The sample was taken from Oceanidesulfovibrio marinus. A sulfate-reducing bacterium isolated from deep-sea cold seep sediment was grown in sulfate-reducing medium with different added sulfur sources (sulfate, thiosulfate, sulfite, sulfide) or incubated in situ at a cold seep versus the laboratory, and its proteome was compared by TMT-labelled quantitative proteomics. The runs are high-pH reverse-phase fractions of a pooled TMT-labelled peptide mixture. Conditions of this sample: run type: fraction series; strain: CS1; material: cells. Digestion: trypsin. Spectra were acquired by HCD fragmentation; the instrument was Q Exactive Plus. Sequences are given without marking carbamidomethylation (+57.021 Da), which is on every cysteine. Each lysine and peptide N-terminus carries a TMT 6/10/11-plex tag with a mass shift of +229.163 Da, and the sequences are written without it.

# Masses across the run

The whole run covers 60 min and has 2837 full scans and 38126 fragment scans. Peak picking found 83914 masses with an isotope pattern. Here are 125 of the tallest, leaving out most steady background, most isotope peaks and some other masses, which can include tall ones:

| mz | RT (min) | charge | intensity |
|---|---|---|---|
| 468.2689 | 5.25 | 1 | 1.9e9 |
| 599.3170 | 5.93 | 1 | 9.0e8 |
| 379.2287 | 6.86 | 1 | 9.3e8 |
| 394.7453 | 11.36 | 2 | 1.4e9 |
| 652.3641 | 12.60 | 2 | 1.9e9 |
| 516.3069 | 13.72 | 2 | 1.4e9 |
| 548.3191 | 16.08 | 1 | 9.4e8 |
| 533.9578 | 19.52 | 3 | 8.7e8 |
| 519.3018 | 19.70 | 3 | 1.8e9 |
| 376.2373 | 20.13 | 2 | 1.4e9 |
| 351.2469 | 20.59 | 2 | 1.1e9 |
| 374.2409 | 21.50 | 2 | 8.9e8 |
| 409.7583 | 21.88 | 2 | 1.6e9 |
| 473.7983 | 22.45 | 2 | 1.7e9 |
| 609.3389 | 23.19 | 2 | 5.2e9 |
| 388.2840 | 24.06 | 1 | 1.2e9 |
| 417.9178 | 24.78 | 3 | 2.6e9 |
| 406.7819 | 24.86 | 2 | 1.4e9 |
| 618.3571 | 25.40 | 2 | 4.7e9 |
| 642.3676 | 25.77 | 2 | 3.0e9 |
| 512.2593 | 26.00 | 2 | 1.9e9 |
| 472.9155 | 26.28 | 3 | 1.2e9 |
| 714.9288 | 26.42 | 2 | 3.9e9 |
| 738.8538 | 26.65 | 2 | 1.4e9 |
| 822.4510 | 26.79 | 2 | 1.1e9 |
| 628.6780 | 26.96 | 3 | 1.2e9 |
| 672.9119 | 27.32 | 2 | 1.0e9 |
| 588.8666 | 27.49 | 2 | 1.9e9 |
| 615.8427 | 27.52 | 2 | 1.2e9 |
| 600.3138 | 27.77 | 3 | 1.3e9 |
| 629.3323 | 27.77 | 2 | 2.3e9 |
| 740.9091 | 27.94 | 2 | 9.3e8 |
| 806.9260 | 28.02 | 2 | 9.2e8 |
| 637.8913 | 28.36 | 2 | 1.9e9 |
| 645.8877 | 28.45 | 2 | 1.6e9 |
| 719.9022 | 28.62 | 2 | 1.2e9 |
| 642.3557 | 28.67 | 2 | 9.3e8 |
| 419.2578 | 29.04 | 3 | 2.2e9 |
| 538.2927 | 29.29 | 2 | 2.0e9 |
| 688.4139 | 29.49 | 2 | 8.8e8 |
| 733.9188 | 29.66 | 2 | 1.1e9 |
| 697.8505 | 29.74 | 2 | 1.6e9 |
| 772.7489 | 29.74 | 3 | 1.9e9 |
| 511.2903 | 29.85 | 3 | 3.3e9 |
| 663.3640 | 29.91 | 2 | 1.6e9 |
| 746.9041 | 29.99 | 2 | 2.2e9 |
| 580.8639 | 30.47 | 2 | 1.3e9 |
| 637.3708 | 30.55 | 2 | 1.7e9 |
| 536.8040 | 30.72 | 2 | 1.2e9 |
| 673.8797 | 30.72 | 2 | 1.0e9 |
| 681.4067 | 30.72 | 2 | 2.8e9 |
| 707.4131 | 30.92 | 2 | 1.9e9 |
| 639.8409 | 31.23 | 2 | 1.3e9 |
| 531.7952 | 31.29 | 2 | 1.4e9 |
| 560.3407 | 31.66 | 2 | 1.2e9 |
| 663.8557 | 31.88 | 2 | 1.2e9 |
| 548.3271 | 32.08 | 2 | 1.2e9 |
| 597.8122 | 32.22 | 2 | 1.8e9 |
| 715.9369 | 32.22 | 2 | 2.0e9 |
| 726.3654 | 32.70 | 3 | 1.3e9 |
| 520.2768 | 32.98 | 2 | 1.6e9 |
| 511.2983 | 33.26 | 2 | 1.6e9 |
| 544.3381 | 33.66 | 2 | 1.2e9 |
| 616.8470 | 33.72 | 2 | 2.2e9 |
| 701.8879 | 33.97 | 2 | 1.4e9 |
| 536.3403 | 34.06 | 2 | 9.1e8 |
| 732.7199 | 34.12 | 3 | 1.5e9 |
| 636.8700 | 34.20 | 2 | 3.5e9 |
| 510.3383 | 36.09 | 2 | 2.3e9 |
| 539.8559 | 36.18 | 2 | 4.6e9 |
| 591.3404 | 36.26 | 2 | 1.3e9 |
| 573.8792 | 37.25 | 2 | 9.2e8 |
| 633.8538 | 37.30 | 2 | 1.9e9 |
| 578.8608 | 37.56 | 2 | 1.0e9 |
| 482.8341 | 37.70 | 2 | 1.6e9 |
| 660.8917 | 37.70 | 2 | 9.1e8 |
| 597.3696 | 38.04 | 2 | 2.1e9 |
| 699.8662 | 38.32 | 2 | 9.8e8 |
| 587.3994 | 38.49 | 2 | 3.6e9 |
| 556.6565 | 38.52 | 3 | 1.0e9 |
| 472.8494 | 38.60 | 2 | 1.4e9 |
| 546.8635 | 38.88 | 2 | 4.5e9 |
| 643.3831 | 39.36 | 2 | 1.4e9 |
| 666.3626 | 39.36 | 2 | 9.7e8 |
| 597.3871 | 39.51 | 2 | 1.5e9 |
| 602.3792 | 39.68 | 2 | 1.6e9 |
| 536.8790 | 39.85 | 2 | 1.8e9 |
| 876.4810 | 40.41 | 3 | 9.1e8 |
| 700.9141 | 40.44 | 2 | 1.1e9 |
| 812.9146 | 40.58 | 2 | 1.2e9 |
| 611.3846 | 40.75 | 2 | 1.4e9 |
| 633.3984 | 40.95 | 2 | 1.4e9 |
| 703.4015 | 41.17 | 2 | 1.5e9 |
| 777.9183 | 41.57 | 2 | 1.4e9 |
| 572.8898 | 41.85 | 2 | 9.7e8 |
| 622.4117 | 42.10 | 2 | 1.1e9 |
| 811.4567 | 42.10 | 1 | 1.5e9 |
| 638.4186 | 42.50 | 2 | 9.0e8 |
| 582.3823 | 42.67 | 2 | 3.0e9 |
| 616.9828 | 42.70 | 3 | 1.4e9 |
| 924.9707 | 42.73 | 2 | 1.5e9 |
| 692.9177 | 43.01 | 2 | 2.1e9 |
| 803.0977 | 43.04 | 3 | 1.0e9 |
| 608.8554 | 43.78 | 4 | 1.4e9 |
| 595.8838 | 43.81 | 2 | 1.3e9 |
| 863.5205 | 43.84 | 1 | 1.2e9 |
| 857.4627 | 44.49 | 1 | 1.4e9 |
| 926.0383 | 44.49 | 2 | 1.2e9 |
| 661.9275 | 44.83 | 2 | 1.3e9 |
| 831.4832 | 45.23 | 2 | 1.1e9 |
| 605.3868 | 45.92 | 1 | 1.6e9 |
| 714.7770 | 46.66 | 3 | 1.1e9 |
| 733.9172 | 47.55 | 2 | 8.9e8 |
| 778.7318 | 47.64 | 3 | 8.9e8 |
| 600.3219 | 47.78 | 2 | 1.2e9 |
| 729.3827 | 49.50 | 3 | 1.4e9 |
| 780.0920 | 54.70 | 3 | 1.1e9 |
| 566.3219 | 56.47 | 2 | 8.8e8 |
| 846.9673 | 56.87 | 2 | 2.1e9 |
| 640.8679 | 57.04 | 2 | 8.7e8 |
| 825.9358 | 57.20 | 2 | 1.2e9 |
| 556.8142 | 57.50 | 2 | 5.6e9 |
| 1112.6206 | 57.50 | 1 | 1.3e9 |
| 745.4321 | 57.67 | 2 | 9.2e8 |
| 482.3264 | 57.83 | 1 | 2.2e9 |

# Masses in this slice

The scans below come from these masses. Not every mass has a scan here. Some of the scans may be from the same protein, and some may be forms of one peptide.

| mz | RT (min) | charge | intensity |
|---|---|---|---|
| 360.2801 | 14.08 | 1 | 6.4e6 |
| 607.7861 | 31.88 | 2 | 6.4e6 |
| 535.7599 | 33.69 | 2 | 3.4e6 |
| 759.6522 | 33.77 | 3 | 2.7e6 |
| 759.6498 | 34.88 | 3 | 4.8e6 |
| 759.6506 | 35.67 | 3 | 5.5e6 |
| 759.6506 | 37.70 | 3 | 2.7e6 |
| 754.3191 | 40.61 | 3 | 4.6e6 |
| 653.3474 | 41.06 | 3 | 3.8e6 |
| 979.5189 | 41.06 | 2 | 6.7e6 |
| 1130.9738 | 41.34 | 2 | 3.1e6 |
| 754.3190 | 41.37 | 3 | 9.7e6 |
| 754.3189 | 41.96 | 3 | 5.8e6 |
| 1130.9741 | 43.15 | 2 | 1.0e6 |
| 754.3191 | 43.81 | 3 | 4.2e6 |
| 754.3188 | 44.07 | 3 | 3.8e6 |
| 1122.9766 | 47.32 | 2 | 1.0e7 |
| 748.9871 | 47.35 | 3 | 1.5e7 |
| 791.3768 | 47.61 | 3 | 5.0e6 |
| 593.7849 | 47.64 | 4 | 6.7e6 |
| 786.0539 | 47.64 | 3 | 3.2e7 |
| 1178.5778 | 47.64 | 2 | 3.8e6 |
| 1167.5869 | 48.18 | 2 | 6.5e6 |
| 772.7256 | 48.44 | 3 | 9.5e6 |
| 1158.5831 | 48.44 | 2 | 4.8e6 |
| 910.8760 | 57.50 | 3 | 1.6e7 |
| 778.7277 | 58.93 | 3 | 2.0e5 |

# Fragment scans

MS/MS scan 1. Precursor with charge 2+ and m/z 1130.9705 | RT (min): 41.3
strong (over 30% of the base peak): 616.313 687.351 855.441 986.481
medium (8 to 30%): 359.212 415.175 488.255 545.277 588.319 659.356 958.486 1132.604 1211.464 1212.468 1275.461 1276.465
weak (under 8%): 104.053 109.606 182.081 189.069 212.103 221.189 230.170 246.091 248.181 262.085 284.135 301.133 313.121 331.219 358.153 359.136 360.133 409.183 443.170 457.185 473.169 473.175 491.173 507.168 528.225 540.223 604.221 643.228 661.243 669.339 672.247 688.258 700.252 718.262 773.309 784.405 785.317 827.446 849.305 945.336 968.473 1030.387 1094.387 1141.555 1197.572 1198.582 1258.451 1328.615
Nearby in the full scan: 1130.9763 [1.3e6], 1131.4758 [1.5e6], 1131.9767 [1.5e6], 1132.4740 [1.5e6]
Assigned peaks: y_1 182.08, y_2 313.12, y_7 672.25, y_14 1275.46, b_1 359.21, b_2 488.26, b_3 545.28, b_4 616.31, b_5 687.35, b_6 784.41, b_7 855.44, b_8 986.48, b_11 1197.57, b_12 1328.62, y_14-64 1211.46, b_5-18 669.34, b_8-18 968.47, a_1 331.22, a_4 588.32, a_5 659.36, a_7 827.45, a_8 958.49, internal-GM 189.07, internal-PGG 212.10, internal-GGM 246.09, internal-GGM[Oxidation] 262.09, internal-PGGMGG 457.19, Imm-M 104.05, intact tag 230.17, b_11 isotope 1198.58, y_14-64 isotope 1212.47, y_14 isotope 1276.47
Sequence: EEGAAPAMPGGMGGM[Oxidation]GGMGGMY (prob. 0.85) or EEGAAPAMPGGMGGMGGM[Oxidation]GGMY (prob. 0.05)
The site of the modification is ambiguous.
From: Chaperonin GroEL (groL, A0A6P1ZMB9)

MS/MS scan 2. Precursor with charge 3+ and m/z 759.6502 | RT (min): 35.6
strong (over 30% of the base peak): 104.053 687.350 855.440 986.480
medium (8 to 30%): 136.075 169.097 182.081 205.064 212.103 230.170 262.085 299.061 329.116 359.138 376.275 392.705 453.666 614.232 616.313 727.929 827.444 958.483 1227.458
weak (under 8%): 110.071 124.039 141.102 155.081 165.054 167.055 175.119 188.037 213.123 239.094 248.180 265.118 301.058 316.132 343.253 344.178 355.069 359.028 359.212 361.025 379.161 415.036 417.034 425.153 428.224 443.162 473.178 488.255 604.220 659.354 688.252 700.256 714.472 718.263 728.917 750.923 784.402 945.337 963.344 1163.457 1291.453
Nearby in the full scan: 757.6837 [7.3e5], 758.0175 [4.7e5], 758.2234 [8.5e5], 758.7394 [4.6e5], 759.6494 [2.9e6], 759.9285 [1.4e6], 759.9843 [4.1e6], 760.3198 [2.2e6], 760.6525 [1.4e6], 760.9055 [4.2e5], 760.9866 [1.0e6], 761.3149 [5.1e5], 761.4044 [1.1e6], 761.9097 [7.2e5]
Assigned peaks: y_1 182.08, y_2 329.12, y_4 443.16, y_14 1291.45, b_1 359.21, b_2 488.26, b_4 616.31, b_5 687.35, b_6 784.40, b_7 855.44, b_8 986.48, y_2-64 265.12, y_4-64 379.16, y_14-64 1227.46, a_5 659.35, a_7 827.44, a_8 958.48, internal-AP-28 141.10, internal-PG 155.08, internal-AP 169.10, internal-GM[Oxidation] 205.06, internal-PGG 212.10, internal-GGM[Oxidation] 262.09, internal-PGGM[Oxidation] 359.14, internal-PGGM[Oxidation]GG 473.18, Imm-M 104.05, Imm-Y 136.08, intact tag 230.17
Sequence: EEGAAPAMPGGM[Oxidation]GGMGGMGGM[Oxidation]Y (prob. 0.40) or EEGAAPAMPGGMGGM[Oxidation]GGMGGM[Oxidation]Y (prob. 0.35) or EEGAAPAMPGGMGGMGGM[Oxidation]GGM[Oxidation]Y (prob. 0.20)
The site of the modification is ambiguous.
From: Chaperonin GroEL (groL, A0A6P1ZMB9)

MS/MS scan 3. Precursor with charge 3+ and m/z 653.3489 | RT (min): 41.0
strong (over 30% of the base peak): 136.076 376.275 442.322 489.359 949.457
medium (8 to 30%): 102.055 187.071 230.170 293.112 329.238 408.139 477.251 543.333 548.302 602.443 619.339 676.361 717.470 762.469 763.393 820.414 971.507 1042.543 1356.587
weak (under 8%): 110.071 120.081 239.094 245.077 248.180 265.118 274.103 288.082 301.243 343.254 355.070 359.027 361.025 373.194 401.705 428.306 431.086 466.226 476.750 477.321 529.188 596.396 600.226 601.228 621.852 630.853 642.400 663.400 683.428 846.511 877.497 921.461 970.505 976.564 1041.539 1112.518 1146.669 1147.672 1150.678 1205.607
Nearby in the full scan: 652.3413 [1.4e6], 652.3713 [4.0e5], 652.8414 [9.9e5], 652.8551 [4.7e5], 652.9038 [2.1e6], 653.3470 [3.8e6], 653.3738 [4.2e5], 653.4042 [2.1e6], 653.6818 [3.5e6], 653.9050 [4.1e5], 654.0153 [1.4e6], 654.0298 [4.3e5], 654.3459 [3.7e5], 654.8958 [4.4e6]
Assigned peaks: y_1 376.28, y_2 489.36, y_3 602.44, y_4 717.47, y_5 846.51, b_3 548.30, b_4 619.34, b_5 676.36, b_6 763.39, b_7 820.41, b_8 949.46, b_9 1112.52, b_11 1356.59, a_8 921.46, internal-GE 187.07, internal-ED 245.08, internal-EY-28 265.12, internal-SGE 274.10, internal-EY 293.11, internal-YED 408.14, Imm-E 102.06, Imm-F 120.08, Imm-Y 136.08, intact tag 230.17
Sequence: GFNAGSGEYEDLIK (prob. 0.99)
From: Chaperonin GroEL (groL, A0A6P1ZMB9)

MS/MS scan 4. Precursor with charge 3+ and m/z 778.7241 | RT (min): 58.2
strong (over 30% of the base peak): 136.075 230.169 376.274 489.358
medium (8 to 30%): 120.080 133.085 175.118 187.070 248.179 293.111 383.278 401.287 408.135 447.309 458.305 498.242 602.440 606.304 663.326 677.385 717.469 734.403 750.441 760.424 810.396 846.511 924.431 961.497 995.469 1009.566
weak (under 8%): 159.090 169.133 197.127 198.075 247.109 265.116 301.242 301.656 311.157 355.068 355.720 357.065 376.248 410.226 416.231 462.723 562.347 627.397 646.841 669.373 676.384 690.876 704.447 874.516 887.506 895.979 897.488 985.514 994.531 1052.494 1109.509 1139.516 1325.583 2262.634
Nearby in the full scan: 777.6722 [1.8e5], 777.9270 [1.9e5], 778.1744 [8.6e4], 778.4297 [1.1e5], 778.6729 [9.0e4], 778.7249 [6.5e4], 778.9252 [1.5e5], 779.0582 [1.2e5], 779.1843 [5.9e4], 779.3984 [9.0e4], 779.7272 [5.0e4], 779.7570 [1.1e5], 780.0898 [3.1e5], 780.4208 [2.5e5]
Against scan 3, this peptide measures about 376.13 Da heavier. Shared peaks include that scan's y_1, y_2, y_3, y_4 and y_5. Shifted by that mass: that scan's b_3 to 924.43 (b_7 here), b_4 to 995.47 (b_8 here), b_5 to 1052.49 (b_9 here), b_6 to 1139.52 (b_10 here), b_8 to 1325.58 (b_12 here).
Assigned peaks: y_1 376.27, y_2 489.36, y_3 602.44, y_4 717.47, y_5 846.51, y_6 1009.57, b_4 606.30, b_5 663.33, b_6 810.40, b_7 924.43, b_8 995.47, b_9 1052.49, b_10 1139.52, b_12 1325.58, internal-GE 187.07, internal-EY-28 265.12, internal-EY 293.11, internal-YED 408.14, Imm-F 120.08, Imm-Y 136.08, intact tag 230.17
Sequence: GDGFGFNAGSGEYEDLIK (prob. 0.99)
From: Chaperonin GroEL (groL, A0A6P1ZMB9)

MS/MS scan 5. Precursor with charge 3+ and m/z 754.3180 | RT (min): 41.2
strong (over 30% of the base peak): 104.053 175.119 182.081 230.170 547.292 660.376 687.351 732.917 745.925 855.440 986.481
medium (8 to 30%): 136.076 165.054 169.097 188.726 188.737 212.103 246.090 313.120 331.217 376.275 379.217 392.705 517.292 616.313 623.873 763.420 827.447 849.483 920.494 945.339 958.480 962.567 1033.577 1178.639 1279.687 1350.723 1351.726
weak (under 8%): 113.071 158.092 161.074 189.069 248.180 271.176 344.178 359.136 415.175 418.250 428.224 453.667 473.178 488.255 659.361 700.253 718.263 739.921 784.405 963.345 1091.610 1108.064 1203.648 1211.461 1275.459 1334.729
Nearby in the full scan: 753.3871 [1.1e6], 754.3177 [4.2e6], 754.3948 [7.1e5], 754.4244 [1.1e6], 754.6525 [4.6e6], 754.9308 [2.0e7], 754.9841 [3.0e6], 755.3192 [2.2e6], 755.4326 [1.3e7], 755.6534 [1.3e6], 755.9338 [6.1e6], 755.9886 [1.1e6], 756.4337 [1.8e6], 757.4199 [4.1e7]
Assigned peaks: y_1 182.08, y_2 313.12, y_14 1275.46, b_2 488.26, b_4 616.31, b_5 687.35, b_6 784.41, b_7 855.44, b_8 986.48, y_14-64 1211.46, a_1 331.22, a_7 827.45, a_8 958.48, internal-GM-28 161.07, internal-AP 169.10, internal-GM 189.07, internal-PGG 212.10, internal-GGM 246.09, internal-PGGM[Oxidation] 359.14, internal-PGGM[Oxidation]GG 473.18, Imm-M 104.05, Imm-Y 136.08, intact tag 230.17
Sequence: EEGAAPAMPGGM[Oxidation]GGMGGMGGMY (prob. 0.30) or EEGAAPAMPGGMGGMGGM[Oxidation]GGMY (prob. 0.30) or EEGAAPAMPGGMGGM[Oxidation]GGMGGMY (prob. 0.25)
The site of the modification is ambiguous.
From: Chaperonin GroEL (groL, A0A6P1ZMB9)
Likely interfering peptide: TSELPYLSTIR (2+), giving y_1 175.12, b_2 418.25, b_3 547.29, b_4 660.38, y_7 849.48, b_6 920.49, y_8 962.57, b_7 1033.58, y_9 1091.61, y_10 1178.64

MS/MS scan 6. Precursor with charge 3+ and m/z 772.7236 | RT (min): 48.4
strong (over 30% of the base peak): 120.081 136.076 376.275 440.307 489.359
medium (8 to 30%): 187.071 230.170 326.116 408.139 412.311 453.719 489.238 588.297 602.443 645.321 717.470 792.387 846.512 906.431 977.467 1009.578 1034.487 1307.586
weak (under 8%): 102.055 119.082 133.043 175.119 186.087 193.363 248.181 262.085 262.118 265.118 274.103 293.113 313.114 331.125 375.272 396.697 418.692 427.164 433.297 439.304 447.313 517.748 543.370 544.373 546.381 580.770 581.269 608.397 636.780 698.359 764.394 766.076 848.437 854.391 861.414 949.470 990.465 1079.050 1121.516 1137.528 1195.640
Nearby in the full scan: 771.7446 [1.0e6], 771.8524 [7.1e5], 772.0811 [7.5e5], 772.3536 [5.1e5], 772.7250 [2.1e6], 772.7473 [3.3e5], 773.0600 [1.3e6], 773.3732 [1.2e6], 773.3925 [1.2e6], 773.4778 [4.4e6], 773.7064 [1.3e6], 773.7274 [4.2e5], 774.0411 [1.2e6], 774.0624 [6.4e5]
Relative to scan 4, this peptide measures about 18.00 Da lighter. The peaks in common include scan 4's y_1, y_2, y_3, y_4, y_5 and y_6. Shifted by that mass: that scan's b_4 to 588.30, b_5 to 645.32, b_6 to 792.39, b_7 to 906.43, b_8 to 977.47.
Assigned peaks: y_1 376.28, y_2 489.36, y_3 602.44, y_4 717.47, y_5 846.51, y_6 1009.58, y_8 1195.64, b_4 588.30, b_5 645.32, b_6 792.39, b_7 906.43, b_8 977.47, b_9 1034.49, b_10 1121.52, b_12 1307.59, a_6 764.39, a_8 949.47, internal-NA 186.09, internal-GE 187.07, internal-FN 262.12, internal-EY-28 265.12, internal-SGE 274.10, internal-EY 293.11, internal-GSGE 331.13, internal-YED 408.14, Imm-E 102.06, Imm-F 120.08, Imm-Y 136.08, intact tag 230.17
Sequence: GD[Dehydrated]GFGFNAGSGEYEDLIK (prob. 0.85)
From: Chaperonin GroEL (groL, A0A6P1ZMB9)

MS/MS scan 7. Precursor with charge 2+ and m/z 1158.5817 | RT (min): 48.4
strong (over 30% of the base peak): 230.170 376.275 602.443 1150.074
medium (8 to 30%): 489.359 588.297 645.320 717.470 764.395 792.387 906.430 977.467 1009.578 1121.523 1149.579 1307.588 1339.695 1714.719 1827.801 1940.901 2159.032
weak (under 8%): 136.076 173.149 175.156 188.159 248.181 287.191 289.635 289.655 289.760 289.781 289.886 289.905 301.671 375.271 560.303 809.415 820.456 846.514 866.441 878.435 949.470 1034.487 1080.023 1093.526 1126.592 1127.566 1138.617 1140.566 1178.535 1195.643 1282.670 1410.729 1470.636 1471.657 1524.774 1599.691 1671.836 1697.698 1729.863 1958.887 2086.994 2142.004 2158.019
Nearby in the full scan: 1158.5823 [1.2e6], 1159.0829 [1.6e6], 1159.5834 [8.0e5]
Same neutral mass as scan 6, in a different charge state and at about the same time. The peaks in common include scan 6's b_12, y_1, y_2, y_3, y_4, y_5, y_6 and y_8.
Assigned peaks: y_1 376.28, y_2 489.36, y_3 602.44, y_4 717.47, y_5 846.51, y_6 1009.58, y_7 1138.62, y_8 1195.64, y_9 1282.67, y_10 1339.70, y_11 1410.73, y_12 1524.77, y_13 1671.84, b_1 287.19, b_4 588.30, b_5 645.32, b_6 792.39, b_7 906.43, b_8 977.47, b_9 1034.49, b_10 1121.52, b_11 1178.54, b_12 1307.59, b_13 1470.64, b_14 1599.69, b_15 1714.72, b_16 1827.80, b_17 1940.90, b_15-17 1697.70, a_4 560.30, a_6 764.40, a_7 878.44, a_8 949.47, a_10 1093.53, parent-18^2+ 1149.58, parent-17^2+ 1150.07, Imm-Y 136.08, intact tag 230.17
Sequence: GD[Dehydrated]GFGFNAGSGEYEDLIK (prob. 0.85)
From: Chaperonin GroEL (groL, A0A6P1ZMB9)

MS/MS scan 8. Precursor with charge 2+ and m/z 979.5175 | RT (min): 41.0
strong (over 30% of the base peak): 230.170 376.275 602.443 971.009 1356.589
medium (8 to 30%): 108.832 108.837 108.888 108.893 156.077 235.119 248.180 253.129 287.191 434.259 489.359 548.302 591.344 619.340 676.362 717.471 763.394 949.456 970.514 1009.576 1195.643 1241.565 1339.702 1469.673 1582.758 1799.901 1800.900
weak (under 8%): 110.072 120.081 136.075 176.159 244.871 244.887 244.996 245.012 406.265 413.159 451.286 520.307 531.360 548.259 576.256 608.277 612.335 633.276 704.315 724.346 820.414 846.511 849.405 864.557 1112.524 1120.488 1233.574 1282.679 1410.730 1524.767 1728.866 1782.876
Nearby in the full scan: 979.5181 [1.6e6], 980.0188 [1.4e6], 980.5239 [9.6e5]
The same neutral mass as scan 3, at another charge and at about the same time. The peaks in common include that scan's b_8, b_9, b_11, y_1, y_2, y_3, y_4 and y_5.
Assigned peaks: y_1 376.28, y_2 489.36, y_3 602.44, y_4 717.47, y_5 846.51, y_6 1009.58, y_8 1195.64, y_9 1282.68, y_10 1339.70, y_11 1410.73, y_12 1524.77, b_1 287.19, b_2 434.26, b_3 548.30, b_4 619.34, b_5 676.36, b_6 763.39, b_7 820.41, b_8 949.46, b_9 1112.52, b_10 1241.57, b_11 1356.59, b_12 1469.67, b_13 1582.76, a_2 406.27, a_3 520.31, a_4 591.34, parent-18^2+ 970.51, parent-17^2+ 971.01, Imm-F 120.08, Imm-Y 136.08, intact tag 230.17
Sequence: GFNAGSGEYEDLIK (prob. 0.99)
From: Chaperonin GroEL (groL, A0A6P1ZMB9)

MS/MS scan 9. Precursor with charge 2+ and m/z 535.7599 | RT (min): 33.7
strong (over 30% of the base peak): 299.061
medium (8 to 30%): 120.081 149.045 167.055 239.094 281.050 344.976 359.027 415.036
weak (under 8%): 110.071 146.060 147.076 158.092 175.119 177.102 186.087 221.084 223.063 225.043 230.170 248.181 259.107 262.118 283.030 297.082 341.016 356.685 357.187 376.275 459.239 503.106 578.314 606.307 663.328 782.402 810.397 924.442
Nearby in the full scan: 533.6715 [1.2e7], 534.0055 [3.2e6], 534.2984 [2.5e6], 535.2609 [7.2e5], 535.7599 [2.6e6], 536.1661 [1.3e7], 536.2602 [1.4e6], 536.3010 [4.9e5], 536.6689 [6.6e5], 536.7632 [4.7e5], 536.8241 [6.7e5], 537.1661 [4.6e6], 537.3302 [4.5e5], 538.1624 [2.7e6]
Compared with scan 4, this peptide measures about 1263.65 Da lighter. The peaks in common include scan 4's b_4, b_5, b_6 and b_7.
Assigned peaks: y_2 147.08, b_3 459.24, b_4 606.31, b_5 663.33, b_6 810.40, b_7 924.44, a_4 578.31, a_6 782.40, Imm-F 120.08, intact tag 230.17
Sequence: GDGFGFNAG (prob. 0.80)
From: Chaperonin GroEL (groL, A0A6P1ZMB9), if the peptide is right

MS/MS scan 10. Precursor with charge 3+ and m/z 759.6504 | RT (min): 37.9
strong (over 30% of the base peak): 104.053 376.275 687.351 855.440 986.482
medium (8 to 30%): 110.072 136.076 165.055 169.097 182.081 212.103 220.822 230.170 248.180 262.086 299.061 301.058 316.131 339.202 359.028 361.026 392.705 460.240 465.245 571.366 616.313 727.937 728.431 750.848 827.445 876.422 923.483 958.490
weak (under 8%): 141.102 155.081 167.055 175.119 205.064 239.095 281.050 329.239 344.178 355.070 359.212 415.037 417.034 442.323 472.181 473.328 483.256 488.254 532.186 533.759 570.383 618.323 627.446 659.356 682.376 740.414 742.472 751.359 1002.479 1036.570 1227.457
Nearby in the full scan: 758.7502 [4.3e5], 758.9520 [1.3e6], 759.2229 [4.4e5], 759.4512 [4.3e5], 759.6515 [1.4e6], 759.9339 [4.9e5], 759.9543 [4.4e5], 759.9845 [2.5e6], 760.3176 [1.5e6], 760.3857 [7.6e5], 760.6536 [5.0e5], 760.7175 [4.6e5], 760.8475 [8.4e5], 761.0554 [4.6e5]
Assigned peaks: y_1 182.08, b_1 359.21, b_2 488.25, b_4 616.31, b_5 687.35, b_7 855.44, b_8 986.48, y_14-64 1227.46, a_5 659.36, a_7 827.45, a_8 958.49, internal-PGG 212.10, internal-GGM[Oxidation] 262.09, Imm-M 104.05, Imm-Y 136.08, intact tag 230.17
Sequence: EEGAAPAMPGGM[Oxidation]GGMGGM[Oxidation]GGMY (prob. 0.15) or EEGAAPAMPGGM[Oxidation]GGM[Oxidation]GGMGGMY (prob. 0.15) or EEGAAPAMPGGMGGM[Oxidation]GGM[Oxidation]GGMY (prob. 0.15) or EEGAAPAMPGGM[Oxidation]GGMGGMGGM[Oxidation]Y (prob. 0.15)
The site of the modification is ambiguous.
From: Chaperonin GroEL (groL, A0A6P1ZMB9), if the peptide is right

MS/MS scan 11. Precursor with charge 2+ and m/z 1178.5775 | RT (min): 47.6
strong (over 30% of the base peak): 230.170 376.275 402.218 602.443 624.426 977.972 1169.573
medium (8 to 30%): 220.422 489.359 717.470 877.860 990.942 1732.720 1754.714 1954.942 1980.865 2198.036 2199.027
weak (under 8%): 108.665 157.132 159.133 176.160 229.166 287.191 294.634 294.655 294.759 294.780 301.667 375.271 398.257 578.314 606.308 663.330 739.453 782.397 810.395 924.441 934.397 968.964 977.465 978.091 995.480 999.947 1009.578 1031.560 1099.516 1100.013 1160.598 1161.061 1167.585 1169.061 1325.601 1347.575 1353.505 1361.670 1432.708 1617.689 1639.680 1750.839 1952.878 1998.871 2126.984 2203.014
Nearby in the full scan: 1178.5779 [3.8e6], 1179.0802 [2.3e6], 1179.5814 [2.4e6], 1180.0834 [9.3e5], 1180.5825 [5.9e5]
Against scan 4, this peptide measures about 21.99 Da heavier. Shared peaks include that scan's b_6, b_7, b_8, y_1, y_2, y_3, y_4 and y_6. Moved by the same mass: scan 4's b_12 to 1347.58.
Assigned peaks: y_1 376.28, y_2 489.36, y_3 602.44, y_4 717.47, y_6 1009.58, y_7 1160.60, y_10 1361.67, y_11 1432.71, y_14 1750.84, y_16 1954.94, y_16^2+ 977.97, b_1 287.19, b_2 402.22, b_4 606.31, b_5 663.33, b_6 810.40, b_7 924.44, b_8 995.48, b_12 1347.58, b_14 1639.68, b_15 1754.71, b_17 1980.87, y_16-18^2+ 968.96, b_8-18 977.47, a_4 578.31, a_6 782.40, a_17 1952.88, parent-18^2+ 1169.57, intact tag 230.17
Sequence: GDGFGFNAGSGEYEDLIK with a sodium ion in place of a proton (+21.982 Da) (unlocalised) (prob. 0.90)
From: Chaperonin GroEL (groL, A0A6P1ZMB9)

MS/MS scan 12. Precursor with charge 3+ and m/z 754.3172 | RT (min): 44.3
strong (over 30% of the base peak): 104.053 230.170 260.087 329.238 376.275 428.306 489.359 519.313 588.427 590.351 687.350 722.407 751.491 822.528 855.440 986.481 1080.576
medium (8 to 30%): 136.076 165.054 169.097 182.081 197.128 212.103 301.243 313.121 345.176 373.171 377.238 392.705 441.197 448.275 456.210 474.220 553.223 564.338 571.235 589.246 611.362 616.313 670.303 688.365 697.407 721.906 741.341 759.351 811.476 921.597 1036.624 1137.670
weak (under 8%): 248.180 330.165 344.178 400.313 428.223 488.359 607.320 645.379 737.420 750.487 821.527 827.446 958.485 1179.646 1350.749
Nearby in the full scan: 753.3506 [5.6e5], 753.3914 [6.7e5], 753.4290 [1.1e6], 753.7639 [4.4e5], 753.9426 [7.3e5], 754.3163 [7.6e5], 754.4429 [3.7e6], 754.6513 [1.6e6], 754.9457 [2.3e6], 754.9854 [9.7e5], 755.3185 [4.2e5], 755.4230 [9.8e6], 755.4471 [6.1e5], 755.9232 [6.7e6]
Assigned peaks: y_1 182.08, y_2 313.12, b_4 616.31, b_5 687.35, b_7 855.44, b_8 986.48, a_7 827.45, a_8 958.49, internal-PGG 212.10, Imm-M 104.05, Imm-Y 136.08, intact tag 230.17
Sequence: EEGAAPAMPGGM[Oxidation]GGMGGMGGMY (prob. 0.30) or EEGAAPAMPGGMGGMGGM[Oxidation]GGMY (prob. 0.25) or EEGAAPAMPGGMGGM[Oxidation]GGMGGMY (prob. 0.25)
The site of the modification is ambiguous.
From: Chaperonin GroEL (groL, A0A6P1ZMB9)

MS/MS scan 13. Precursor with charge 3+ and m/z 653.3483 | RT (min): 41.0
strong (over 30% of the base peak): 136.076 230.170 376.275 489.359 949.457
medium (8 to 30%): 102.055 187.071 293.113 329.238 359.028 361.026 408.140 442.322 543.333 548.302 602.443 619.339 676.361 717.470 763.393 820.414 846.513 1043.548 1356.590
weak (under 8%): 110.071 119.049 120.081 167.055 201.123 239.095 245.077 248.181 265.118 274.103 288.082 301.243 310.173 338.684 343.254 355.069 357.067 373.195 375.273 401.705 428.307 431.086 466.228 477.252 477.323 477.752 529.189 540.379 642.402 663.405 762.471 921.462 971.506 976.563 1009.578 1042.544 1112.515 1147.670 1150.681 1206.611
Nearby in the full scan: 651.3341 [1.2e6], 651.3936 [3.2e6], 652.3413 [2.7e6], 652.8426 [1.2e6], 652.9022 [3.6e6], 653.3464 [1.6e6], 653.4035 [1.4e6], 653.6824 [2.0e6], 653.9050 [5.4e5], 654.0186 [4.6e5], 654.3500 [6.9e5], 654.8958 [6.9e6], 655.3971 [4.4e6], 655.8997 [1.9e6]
The same precursor as scan 3 and at about the same time. Recurring here: scan 3's b_8, b_9, b_11, y_1, y_2, y_3, y_4 and y_5.
Assigned peaks: y_1 376.28, y_2 489.36, y_3 602.44, y_4 717.47, y_5 846.51, y_6 1009.58, b_3 548.30, b_4 619.34, b_5 676.36, b_6 763.39, b_7 820.41, b_8 949.46, b_9 1112.52, b_11 1356.59, a_8 921.46, internal-GE 187.07, internal-ED 245.08, internal-EY-28 265.12, internal-SGE 274.10, internal-EY 293.11, internal-YED 408.14, Imm-E 102.06, Imm-F 120.08, Imm-Y 136.08, intact tag 230.17
Sequence: GFNAGSGEYEDLIK (prob. 0.99)
From: Chaperonin GroEL (groL, A0A6P1ZMB9)

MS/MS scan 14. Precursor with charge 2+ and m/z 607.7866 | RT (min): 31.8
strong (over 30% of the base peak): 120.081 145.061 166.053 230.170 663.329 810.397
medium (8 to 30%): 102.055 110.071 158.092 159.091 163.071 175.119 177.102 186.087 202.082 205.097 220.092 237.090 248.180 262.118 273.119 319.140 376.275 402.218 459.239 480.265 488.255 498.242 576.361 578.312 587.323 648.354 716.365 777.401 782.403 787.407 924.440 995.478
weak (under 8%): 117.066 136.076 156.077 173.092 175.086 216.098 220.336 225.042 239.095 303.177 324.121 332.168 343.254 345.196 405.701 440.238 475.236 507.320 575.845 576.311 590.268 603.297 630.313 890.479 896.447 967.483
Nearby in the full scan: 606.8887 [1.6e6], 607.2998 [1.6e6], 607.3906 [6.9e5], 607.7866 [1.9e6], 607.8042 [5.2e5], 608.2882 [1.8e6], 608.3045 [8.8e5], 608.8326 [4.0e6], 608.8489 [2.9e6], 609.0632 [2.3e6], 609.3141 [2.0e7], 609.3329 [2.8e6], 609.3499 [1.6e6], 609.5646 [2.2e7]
Relative to scan 4, the neutral mass is about 1119.59 Da lighter. Shared peaks include that scan's b_5, b_6, b_7 and b_8.
Assigned peaks: y_2 163.07, y_3 220.09, b_2 402.22, b_3 459.24, b_5 663.33, b_6 810.40, b_7 924.44, b_8 995.48, y_2-18 145.06, y_3-18 202.08, y_4-18 273.12, a_6 782.40, a_7 896.45, a_8 967.48, internal-AGS 216.10, internal-GFG 262.12, internal-GFN 319.14, Imm-F 120.08, intact tag 230.17
Sequence: GDGFGFNAGSG (prob. 0.99)
From: Chaperonin GroEL (groL, A0A6P1ZMB9)

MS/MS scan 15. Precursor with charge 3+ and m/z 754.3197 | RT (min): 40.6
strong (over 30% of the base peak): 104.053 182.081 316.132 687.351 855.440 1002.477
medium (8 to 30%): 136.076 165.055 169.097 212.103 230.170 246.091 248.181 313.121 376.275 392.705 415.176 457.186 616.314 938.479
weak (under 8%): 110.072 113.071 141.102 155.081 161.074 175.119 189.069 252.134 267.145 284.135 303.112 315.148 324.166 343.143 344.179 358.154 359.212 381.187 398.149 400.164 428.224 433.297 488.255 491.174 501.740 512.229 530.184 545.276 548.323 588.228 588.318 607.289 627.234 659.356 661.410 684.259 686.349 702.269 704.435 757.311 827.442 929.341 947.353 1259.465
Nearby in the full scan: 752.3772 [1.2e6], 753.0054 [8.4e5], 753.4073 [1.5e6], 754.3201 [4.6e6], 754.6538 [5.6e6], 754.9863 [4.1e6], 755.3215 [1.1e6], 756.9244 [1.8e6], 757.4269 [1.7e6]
The same neutral mass as scan 1, in a different charge state. A modification may sit on another residue here, which would move the fragments between the two sites. Shared peaks include that scan's b_1, b_2, b_3, b_4, b_5, b_7, y_1 and y_2.
Assigned peaks: y_1 182.08, y_2 313.12, y_14 1259.47, b_1 359.21, b_2 488.26, b_3 545.28, b_4 616.31, b_5 687.35, b_7 855.44, b_8 1002.48, b_8-64 938.48, a_4 588.32, a_5 659.36, a_7 827.44, internal-AP-28 141.10, internal-PG 155.08, internal-GM-28 161.07, internal-AP 169.10, internal-GM 189.07, internal-PGG 212.10, internal-GGM 246.09, internal-GGMG 303.11, internal-PAM[Oxidation] 316.13, internal-PGGM 343.14, internal-PGGMG 400.16, internal-PGGMGG 457.19, Imm-M 104.05, Imm-Y 136.08, intact tag 230.17
Sequence: EEGAAPAM[Oxidation]PGGMGGMGGMGGMY (prob. 0.90)
From: Chaperonin GroEL (groL, A0A6P1ZMB9)

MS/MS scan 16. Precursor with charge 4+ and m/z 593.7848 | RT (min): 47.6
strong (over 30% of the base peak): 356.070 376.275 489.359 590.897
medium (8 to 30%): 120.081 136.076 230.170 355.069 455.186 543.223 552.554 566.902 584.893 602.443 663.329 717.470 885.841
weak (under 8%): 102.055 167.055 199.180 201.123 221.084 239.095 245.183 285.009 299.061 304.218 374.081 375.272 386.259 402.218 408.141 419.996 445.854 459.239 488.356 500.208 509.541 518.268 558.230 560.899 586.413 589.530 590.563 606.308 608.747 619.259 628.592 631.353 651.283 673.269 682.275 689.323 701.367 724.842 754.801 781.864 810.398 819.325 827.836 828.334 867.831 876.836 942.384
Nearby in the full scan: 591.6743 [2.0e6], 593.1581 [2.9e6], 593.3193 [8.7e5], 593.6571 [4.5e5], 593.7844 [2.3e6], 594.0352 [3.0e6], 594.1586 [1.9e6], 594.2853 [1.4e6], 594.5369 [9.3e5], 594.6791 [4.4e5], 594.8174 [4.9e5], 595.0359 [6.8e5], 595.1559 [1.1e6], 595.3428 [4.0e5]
Compared with scan 4, this peptide measures about 37.96 Da heavier. Recurring here: scan 4's b_4, b_5, b_6, y_1, y_2, y_3 and y_4.
Assigned peaks: y_1 376.28, y_2 489.36, y_2^2+ 245.18, y_3 602.44, y_4 717.47, y_10^2+ 689.32, y_11^2+ 724.84, y_12^2+ 781.86, b_2 402.22, b_3 459.24, b_4 606.31, b_5 663.33, b_6 810.40, parent-17^4+ 589.53, internal-YED 408.14, Imm-E 102.06, Imm-F 120.08, Imm-Y 136.08, intact tag 230.17
Sequence: GDGFGFNAGSGEYEDLIK, carrying a calcium ion in place of two protons (+37.947 Da) at an undetermined site (prob. 0.90)
From: Chaperonin GroEL (groL, A0A6P1ZMB9)

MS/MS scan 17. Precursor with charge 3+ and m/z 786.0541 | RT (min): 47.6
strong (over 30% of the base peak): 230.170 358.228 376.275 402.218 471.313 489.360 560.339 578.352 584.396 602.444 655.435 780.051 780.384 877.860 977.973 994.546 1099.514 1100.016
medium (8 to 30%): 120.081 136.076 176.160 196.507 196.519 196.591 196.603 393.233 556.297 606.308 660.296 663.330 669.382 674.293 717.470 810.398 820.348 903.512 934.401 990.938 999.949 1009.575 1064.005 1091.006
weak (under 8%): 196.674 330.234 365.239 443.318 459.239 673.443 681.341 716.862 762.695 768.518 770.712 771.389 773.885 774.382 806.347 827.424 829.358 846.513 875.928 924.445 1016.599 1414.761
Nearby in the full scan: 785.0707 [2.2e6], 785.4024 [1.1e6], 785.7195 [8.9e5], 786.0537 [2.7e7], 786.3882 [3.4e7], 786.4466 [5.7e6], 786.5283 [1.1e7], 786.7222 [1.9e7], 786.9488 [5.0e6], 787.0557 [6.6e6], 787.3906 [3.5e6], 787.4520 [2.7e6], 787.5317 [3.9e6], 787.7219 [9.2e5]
The same neutral mass as scan 11, in a different charge state and at about the same time. Recurring here: scan 11's b_6, b_7, y_1, y_2, y_3, y_4, y_6 and y_16^2+.
Assigned peaks: y_1 376.28, y_2 489.36, y_3 602.44, y_4 717.47, y_5 846.51, y_6 1009.58, y_10^2+ 681.34, y_11^2+ 716.86, y_12^2+ 773.89, y_14^2+ 875.93, y_16^2+ 977.97, b_2 402.22, b_3 459.24, b_4 606.31, b_5 663.33, b_6 810.40, b_7 924.45, parent-18^3+ 780.05, parent-17^3+ 780.38, Imm-F 120.08, Imm-Y 136.08, intact tag 230.17, y_12^2+ isotope 774.38
Sequence: GDGFGFNAGSGEYEDLIK plus a sodium ion in place of a proton (+21.982 Da), site not determined (prob. 0.90)
From: Chaperonin GroEL (groL, A0A6P1ZMB9)

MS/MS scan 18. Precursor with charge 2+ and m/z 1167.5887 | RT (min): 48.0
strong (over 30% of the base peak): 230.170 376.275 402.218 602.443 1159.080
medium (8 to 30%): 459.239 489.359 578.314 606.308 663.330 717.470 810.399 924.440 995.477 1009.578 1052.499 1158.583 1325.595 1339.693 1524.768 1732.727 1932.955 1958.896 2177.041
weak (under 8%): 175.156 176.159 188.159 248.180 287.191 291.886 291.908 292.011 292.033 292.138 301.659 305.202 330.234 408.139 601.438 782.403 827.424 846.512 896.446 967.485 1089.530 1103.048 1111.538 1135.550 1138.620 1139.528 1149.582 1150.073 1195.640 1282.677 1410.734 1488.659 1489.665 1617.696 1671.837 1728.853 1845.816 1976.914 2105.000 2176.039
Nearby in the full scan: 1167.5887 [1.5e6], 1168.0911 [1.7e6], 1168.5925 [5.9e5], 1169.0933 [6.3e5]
Same neutral mass as scan 4, at another charge, but 10 min earlier. Recurring here: scan 4's b_10, b_12, y_1, y_2, y_3, y_4, y_5 and y_6.
Assigned peaks: y_1 376.28, y_2 489.36, y_3 602.44, y_4 717.47, y_5 846.51, y_6 1009.58, y_7 1138.62, y_8 1195.64, y_9 1282.68, y_10 1339.69, y_11 1410.73, y_12 1524.77, y_13 1671.84, y_14 1728.85, y_16 1932.96, b_1 287.19, b_2 402.22, b_3 459.24, b_4 606.31, b_5 663.33, b_6 810.40, b_7 924.44, b_8 995.48, b_9 1052.50, b_10 1139.53, b_12 1325.60, b_13 1488.66, b_14 1617.70, b_15 1732.73, b_16 1845.82, b_17 1958.90, y_13-18^2+ 827.42, a_4 578.31, a_6 782.40, a_7 896.45, a_8 967.49, a_10 1111.54, parent-18^2+ 1158.58, parent-17^2+ 1159.08, internal-YED 408.14, intact tag 230.17, b_13 isotope 1489.67
Sequence: GDGFGFNAGSGEYEDLIK (prob. 0.99)
From: Chaperonin GroEL (groL, A0A6P1ZMB9)

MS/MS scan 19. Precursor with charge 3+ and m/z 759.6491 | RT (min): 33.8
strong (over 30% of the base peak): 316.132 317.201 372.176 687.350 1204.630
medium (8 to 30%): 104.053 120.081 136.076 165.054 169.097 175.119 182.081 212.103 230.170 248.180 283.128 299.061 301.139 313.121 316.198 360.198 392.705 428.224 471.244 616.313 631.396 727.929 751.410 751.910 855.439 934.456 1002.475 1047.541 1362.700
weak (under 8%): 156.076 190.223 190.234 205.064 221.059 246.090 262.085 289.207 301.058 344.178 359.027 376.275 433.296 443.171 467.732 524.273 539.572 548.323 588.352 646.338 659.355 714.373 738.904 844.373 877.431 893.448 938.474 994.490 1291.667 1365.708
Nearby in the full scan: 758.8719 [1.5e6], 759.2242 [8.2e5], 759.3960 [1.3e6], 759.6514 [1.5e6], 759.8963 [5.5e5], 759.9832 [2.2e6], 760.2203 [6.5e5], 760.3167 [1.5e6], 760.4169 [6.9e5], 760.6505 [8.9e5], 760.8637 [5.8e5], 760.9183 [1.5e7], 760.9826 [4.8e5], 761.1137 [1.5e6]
Assigned peaks: y_1 182.08, y_2 313.12, b_4 616.31, b_5 687.35, b_7 855.44, b_8 1002.48, b_8-64 938.47, a_5 659.36, internal-PGG 212.10, internal-GGM 246.09, internal-GGM[Oxidation] 262.09, internal-PAM[Oxidation] 316.13, Imm-M 104.05, Imm-Y 136.08, intact tag 230.17
Sequence: EEGAAPAM[Oxidation]PGGM[Oxidation]GGMGGMGGMY (prob. 0.30) or EEGAAPAM[Oxidation]PGGMGGMGGM[Oxidation]GGMY (prob. 0.25) or EEGAAPAM[Oxidation]PGGMGGM[Oxidation]GGMGGMY (prob. 0.25)
The site of the modification is ambiguous.
From: Chaperonin GroEL (groL, A0A6P1ZMB9)

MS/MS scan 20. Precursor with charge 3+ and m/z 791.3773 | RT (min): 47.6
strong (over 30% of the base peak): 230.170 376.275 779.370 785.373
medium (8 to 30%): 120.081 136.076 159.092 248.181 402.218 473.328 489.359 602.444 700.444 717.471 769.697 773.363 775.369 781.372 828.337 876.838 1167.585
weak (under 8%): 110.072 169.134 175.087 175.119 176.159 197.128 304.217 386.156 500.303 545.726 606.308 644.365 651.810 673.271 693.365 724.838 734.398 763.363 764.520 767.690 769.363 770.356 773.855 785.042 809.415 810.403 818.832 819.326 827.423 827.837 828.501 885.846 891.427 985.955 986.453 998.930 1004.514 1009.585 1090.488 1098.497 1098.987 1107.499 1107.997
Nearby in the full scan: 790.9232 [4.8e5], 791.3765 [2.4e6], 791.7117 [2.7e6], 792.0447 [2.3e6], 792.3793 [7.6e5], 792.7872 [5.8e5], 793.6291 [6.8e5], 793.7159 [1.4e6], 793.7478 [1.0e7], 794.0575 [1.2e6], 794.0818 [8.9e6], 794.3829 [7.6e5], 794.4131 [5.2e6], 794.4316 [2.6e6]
The same neutral mass as scan 16, at another charge and at about the same time. Recurring here: scan 16's b_2, b_4, b_6, y_1, y_2, y_3, y_4 and y_11^2+.
Assigned peaks: y_1 376.28, y_2 489.36, y_3 602.44, y_4 717.47, y_6 1009.59, y_11^2+ 724.84, y_16^2+ 985.96, b_2 402.22, b_4 606.31, b_6 810.40, y_4-17 700.44, y_5-18 828.50, y_9-18^2+ 651.81, parent-18^3+ 785.37, Imm-F 120.08, Imm-Y 136.08, intact tag 230.17, y_16^2+ isotope 986.45
Sequence: GDGFGFNAGSGEYEDLIK plus a calcium ion in place of two protons (+37.947 Da), site not determined (prob. 0.90)
From: Chaperonin GroEL (groL, A0A6P1ZMB9)

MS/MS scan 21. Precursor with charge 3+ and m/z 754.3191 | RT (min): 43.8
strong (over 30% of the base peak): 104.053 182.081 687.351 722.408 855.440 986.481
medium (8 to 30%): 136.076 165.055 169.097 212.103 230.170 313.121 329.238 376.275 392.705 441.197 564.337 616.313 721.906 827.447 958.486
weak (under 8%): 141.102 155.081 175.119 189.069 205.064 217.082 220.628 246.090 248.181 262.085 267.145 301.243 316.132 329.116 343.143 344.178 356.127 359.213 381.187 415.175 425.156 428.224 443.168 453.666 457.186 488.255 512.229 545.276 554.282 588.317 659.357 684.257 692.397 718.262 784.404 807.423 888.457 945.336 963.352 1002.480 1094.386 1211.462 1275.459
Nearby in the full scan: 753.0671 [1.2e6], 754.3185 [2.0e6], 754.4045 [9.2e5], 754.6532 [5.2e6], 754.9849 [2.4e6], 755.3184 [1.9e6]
Assigned peaks: y_1 182.08, y_2 329.12, y_14 1275.46, b_1 359.21, b_2 488.26, b_3 545.28, b_4 616.31, b_5 687.35, b_6 784.40, b_7 855.44, b_8 986.48, y_14-64 1211.46, a_4 588.32, a_5 659.36, a_7 827.45, a_8 958.49, internal-AP-28 141.10, internal-PG 155.08, internal-AP 169.10, internal-GM 189.07, internal-GM[Oxidation] 205.06, internal-PGG 212.10, internal-GGM 246.09, internal-GGM[Oxidation] 262.09, internal-MPGG 343.14, internal-PGGMGG 457.19, Imm-M 104.05, Imm-Y 136.08, intact tag 230.17
Sequence: EEGAAPAMPGGMGGMGGMGGM[Oxidation]Y (prob. 0.30) or EEGAAPAMPGGMGGMGGM[Oxidation]GGMY (prob. 0.25) or EEGAAPAMPGGM[Oxidation]GGMGGMGGMY (prob. 0.25) or EEGAAPAMPGGMGGM[Oxidation]GGMGGMY (prob. 0.20)
The site of the modification is ambiguous.
From: Chaperonin GroEL (groL, A0A6P1ZMB9)

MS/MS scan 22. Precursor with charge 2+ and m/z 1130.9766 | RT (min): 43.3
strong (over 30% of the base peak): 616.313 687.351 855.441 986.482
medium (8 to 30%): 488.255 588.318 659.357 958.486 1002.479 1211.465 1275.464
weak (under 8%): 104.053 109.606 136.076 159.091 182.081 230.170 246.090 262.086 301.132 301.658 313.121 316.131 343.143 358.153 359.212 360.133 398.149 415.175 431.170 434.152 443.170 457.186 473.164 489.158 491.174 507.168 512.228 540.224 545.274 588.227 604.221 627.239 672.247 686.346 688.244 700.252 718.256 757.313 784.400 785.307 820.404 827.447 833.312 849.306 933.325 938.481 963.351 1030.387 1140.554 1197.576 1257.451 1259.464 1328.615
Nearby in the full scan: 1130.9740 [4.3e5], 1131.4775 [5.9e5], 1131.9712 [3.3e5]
Same neutral mass as scan 15, in a different charge state, but 3 min later. A modification may sit on another residue here, which would move the fragments between the two sites. The peaks in common include that scan's b_1, b_2, b_3, b_4, b_5, b_7, y_1 and y_2.
Assigned peaks: y_1 182.08, y_2 313.12, y_7 672.25, y_10 933.33, y_14 1275.46, b_1 359.21, b_2 488.26, b_3 545.27, b_4 616.31, b_5 687.35, b_6 784.40, b_7 855.44, b_8 986.48, b_10 1140.55, b_11 1197.58, b_12 1328.62, y_14-64 1211.47, a_4 588.32, a_5 659.36, a_7 827.45, a_8 958.49, internal-GGM 246.09, internal-GGM[Oxidation] 262.09, internal-MPGG 343.14, internal-PGGMGG 457.19, Imm-M 104.05, Imm-Y 136.08, intact tag 230.17
Sequence: EEGAAPAMPGGMGGM[Oxidation]GGMGGMY (prob. 0.50) or EEGAAPAMPGGMGGMGGM[Oxidation]GGMY (prob. 0.45)
The site of the modification is ambiguous.
From: Chaperonin GroEL (groL, A0A6P1ZMB9)

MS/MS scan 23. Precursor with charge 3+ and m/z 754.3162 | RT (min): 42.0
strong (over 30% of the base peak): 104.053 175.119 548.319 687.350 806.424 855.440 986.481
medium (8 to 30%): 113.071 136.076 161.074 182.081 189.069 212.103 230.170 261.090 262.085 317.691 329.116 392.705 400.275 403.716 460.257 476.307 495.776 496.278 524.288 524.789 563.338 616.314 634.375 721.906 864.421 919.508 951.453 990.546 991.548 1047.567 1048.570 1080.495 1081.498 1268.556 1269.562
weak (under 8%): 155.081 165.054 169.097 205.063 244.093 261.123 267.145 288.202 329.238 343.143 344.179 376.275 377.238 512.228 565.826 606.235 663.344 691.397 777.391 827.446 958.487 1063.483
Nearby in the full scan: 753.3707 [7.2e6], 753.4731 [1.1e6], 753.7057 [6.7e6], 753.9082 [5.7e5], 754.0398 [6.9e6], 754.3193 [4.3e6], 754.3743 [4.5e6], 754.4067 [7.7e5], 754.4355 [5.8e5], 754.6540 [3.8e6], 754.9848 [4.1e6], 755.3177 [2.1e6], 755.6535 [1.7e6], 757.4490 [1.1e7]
Same neutral mass as scan 1, at another charge. A modification may sit on another residue here, which would move the fragments between the two sites. Shared peaks include scan 1's b_4, b_5, b_7, b_8 and y_1.
Assigned peaks: y_1 182.08, y_2 329.12, b_4 616.31, b_5 687.35, b_7 855.44, b_8 986.48, a_2 460.26, a_7 827.45, a_8 958.49, internal-PGG 212.10, internal-GGM[Oxidation] 262.09, internal-MPGG 343.14, Imm-M 104.05, Imm-Y 136.08, intact tag 230.17
Sequence: EEGAAPAMPGGMGGMGGMGGM[Oxidation]Y (prob. 0.65) or EEGAAPAMPGGM[Oxidation]GGMGGMGGMY (prob. 0.10) or EEGAAPAMPGGMGGMGGM[Oxidation]GGMY (prob. 0.10) or EEGAAPAMPGGMGGM[Oxidation]GGMGGMY (prob. 0.05)
The site of the modification is ambiguous.
From: Chaperonin GroEL (groL, A0A6P1ZMB9)
Likely interfering peptide: VAYAGDLAGMESSNDPYLR (3+), giving y_1 175.12, y_2 288.20, b_2 400.28, y_4 548.32, b_3 563.34, b_4 634.38, y_5 663.34, b_5 691.40, y_6 777.39, b_6 806.42, y_7 864.42, b_7 919.51, y_8 951.45, b_8 990.55, b_9 1047.57, y_9 1080.50, y_11 1268.56

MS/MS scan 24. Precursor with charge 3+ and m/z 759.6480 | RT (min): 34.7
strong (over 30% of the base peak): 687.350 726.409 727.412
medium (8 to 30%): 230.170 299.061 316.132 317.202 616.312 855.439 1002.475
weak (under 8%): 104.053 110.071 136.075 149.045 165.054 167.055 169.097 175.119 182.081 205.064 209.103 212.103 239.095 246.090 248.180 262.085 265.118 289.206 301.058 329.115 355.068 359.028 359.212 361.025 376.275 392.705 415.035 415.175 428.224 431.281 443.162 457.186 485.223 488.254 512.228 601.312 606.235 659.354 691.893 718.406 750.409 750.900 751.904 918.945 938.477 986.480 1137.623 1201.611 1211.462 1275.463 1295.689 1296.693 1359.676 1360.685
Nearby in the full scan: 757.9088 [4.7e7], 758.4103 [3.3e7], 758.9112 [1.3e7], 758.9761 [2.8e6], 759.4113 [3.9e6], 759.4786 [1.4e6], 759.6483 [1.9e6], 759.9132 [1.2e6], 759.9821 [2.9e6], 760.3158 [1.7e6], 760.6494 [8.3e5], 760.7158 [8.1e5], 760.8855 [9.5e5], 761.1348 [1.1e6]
Compared with scan 15, this peptide measures about 15.98 Da heavier. Recurring here: that scan's b_1, b_2, b_4, b_5, b_7, b_8 and y_1. Moved by the same mass: that scan's y_2 to 329.12, y_14 to 1275.46.
Assigned peaks: y_1 182.08, y_2 329.12, y_4 443.16, y_14 1275.46, b_1 359.21, b_2 488.25, b_4 616.31, b_5 687.35, b_7 855.44, b_8 1002.48, y_2-64 265.12, y_14-64 1211.46, b_8-64 938.48, a_5 659.35, internal-PGG 212.10, internal-GGM 246.09, internal-GGM[Oxidation] 262.09, internal-PAM[Oxidation] 316.13, internal-PGGMGG 457.19, Imm-M 104.05, Imm-Y 136.08, intact tag 230.17
Sequence: EEGAAPAM[Oxidation]PGGMGGMGGMGGM[Oxidation]Y (prob. 0.75)
From: Chaperonin GroEL (groL, A0A6P1ZMB9), if the peptide is right

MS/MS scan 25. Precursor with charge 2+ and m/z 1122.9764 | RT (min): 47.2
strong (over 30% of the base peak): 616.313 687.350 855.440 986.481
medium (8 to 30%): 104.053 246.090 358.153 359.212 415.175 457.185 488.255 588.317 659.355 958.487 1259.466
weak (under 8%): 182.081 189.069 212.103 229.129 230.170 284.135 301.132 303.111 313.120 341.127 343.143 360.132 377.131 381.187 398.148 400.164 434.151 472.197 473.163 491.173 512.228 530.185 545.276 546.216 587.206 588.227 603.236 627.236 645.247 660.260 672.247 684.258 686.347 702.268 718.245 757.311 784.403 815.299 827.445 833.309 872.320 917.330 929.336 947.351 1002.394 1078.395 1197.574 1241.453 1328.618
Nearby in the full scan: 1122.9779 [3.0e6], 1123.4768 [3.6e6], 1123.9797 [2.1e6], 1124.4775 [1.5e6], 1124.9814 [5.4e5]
Compared with scan 1, this peptide measures about 15.99 Da lighter. Shared peaks include scan 1's b_6, b_7, b_8, b_11, b_12, y_1, y_2 and y_7. Shifted by that mass: that scan's y_14 to 1259.47.
Assigned peaks: y_1 182.08, y_2 313.12, y_7 672.25, y_10 917.33, y_14 1259.47, b_1 359.21, b_2 488.26, b_3 545.28, b_4 616.31, b_5 687.35, b_6 784.40, b_7 855.44, b_8 986.48, b_11 1197.57, b_12 1328.62, a_4 588.32, a_5 659.36, a_7 827.45, a_8 958.49, internal-GM 189.07, internal-PGG 212.10, internal-GGM 246.09, internal-GGMG 303.11, internal-MPGG 343.14, internal-MGGM 377.13, internal-PGGMG 400.16, internal-PGGMGG 457.19, Imm-M 104.05, intact tag 230.17
Sequence: EEGAAPAMPGGMGGMGGMGGMY (prob. 0.99)
From: Chaperonin GroEL (groL, A0A6P1ZMB9)

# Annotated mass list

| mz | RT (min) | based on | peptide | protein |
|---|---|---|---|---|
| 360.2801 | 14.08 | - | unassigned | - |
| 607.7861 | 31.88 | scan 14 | GDGFGFNAGSG | groL |
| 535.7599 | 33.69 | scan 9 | GDGFGFNAG (uncertain) | groL, if the peptide is right |
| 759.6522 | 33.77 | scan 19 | EEGAAPAM[Oxidation]PGGM[Oxidation]GGMGGMGGMY (site uncertain) | groL |
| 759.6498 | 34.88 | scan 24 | EEGAAPAM[Oxidation]PGGMGGMGGMGGM[Oxidation]Y (uncertain) | groL, if the peptide is right |
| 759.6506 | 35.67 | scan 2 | EEGAAPAMPGGM[Oxidation]GGMGGMGGM[Oxidation]Y (site uncertain) | groL |
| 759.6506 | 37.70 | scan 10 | EEGAAPAMPGGM[Oxidation]GGMGGM[Oxidation]GGMY (only a guess) | groL, if the peptide is right |
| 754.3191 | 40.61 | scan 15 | EEGAAPAM[Oxidation]PGGMGGMGGMGGMY | groL |
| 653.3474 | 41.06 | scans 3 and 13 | GFNAGSGEYEDLIK | groL |
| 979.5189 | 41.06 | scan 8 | GFNAGSGEYEDLIK | groL |
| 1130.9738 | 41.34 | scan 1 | EEGAAPAMPGGMGGM[Oxidation]GGMGGMY (site uncertain) | groL |
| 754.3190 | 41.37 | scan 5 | EEGAAPAMPGGM[Oxidation]GGMGGMGGMY (site uncertain) | groL |
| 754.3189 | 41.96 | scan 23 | EEGAAPAMPGGMGGMGGMGGM[Oxidation]Y (site uncertain) | groL |
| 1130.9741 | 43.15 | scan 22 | EEGAAPAMPGGMGGM[Oxidation]GGMGGMY (site uncertain) | groL |
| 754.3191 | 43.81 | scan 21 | EEGAAPAMPGGMGGMGGMGGM[Oxidation]Y (site uncertain) | groL |
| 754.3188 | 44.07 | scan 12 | EEGAAPAMPGGM[Oxidation]GGMGGMGGMY (site uncertain) | groL |
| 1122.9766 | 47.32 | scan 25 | EEGAAPAMPGGMGGMGGMGGMY | groL |
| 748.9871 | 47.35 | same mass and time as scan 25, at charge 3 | EEGAAPAMPGGMGGMGGMGGMY | groL |
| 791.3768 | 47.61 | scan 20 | GDGFGFNAGSGEYEDLIK with a calcium ion in place of two protons (+37.947 Da); the site is not settled | groL |
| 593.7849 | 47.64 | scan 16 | GDGFGFNAGSGEYEDLIK with a calcium ion in place of two protons (+37.947 Da) (unlocalised) | groL |
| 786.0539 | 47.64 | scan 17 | GDGFGFNAGSGEYEDLIK with a sodium ion in place of a proton (+21.982 Da) (unlocalised) | groL |
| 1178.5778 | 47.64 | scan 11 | GDGFGFNAGSGEYEDLIK plus a sodium ion in place of a proton (+21.982 Da), site not determined | groL |
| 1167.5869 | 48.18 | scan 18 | GDGFGFNAGSGEYEDLIK | groL |
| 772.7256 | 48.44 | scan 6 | GD[Dehydrated]GFGFNAGSGEYEDLIK | groL |
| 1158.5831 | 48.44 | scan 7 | GD[Dehydrated]GFGFNAGSGEYEDLIK | groL |
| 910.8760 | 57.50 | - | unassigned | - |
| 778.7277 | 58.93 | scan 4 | GDGFGFNAGSGEYEDLIK | groL |

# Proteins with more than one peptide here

- Scans 1, 2, 3, 4, 5, 6, 7, 8, 11, 12, 13, 14, 15, 16, 17, 18, 19, 20, 21, 22, 23 and 25: 4 peptides of Chaperonin GroEL (groL, A0A6P1ZMB9). These scans cover residues 473-490 and 527-548 of its 548 residues. Scans 9, 10 and 24 may belong here too.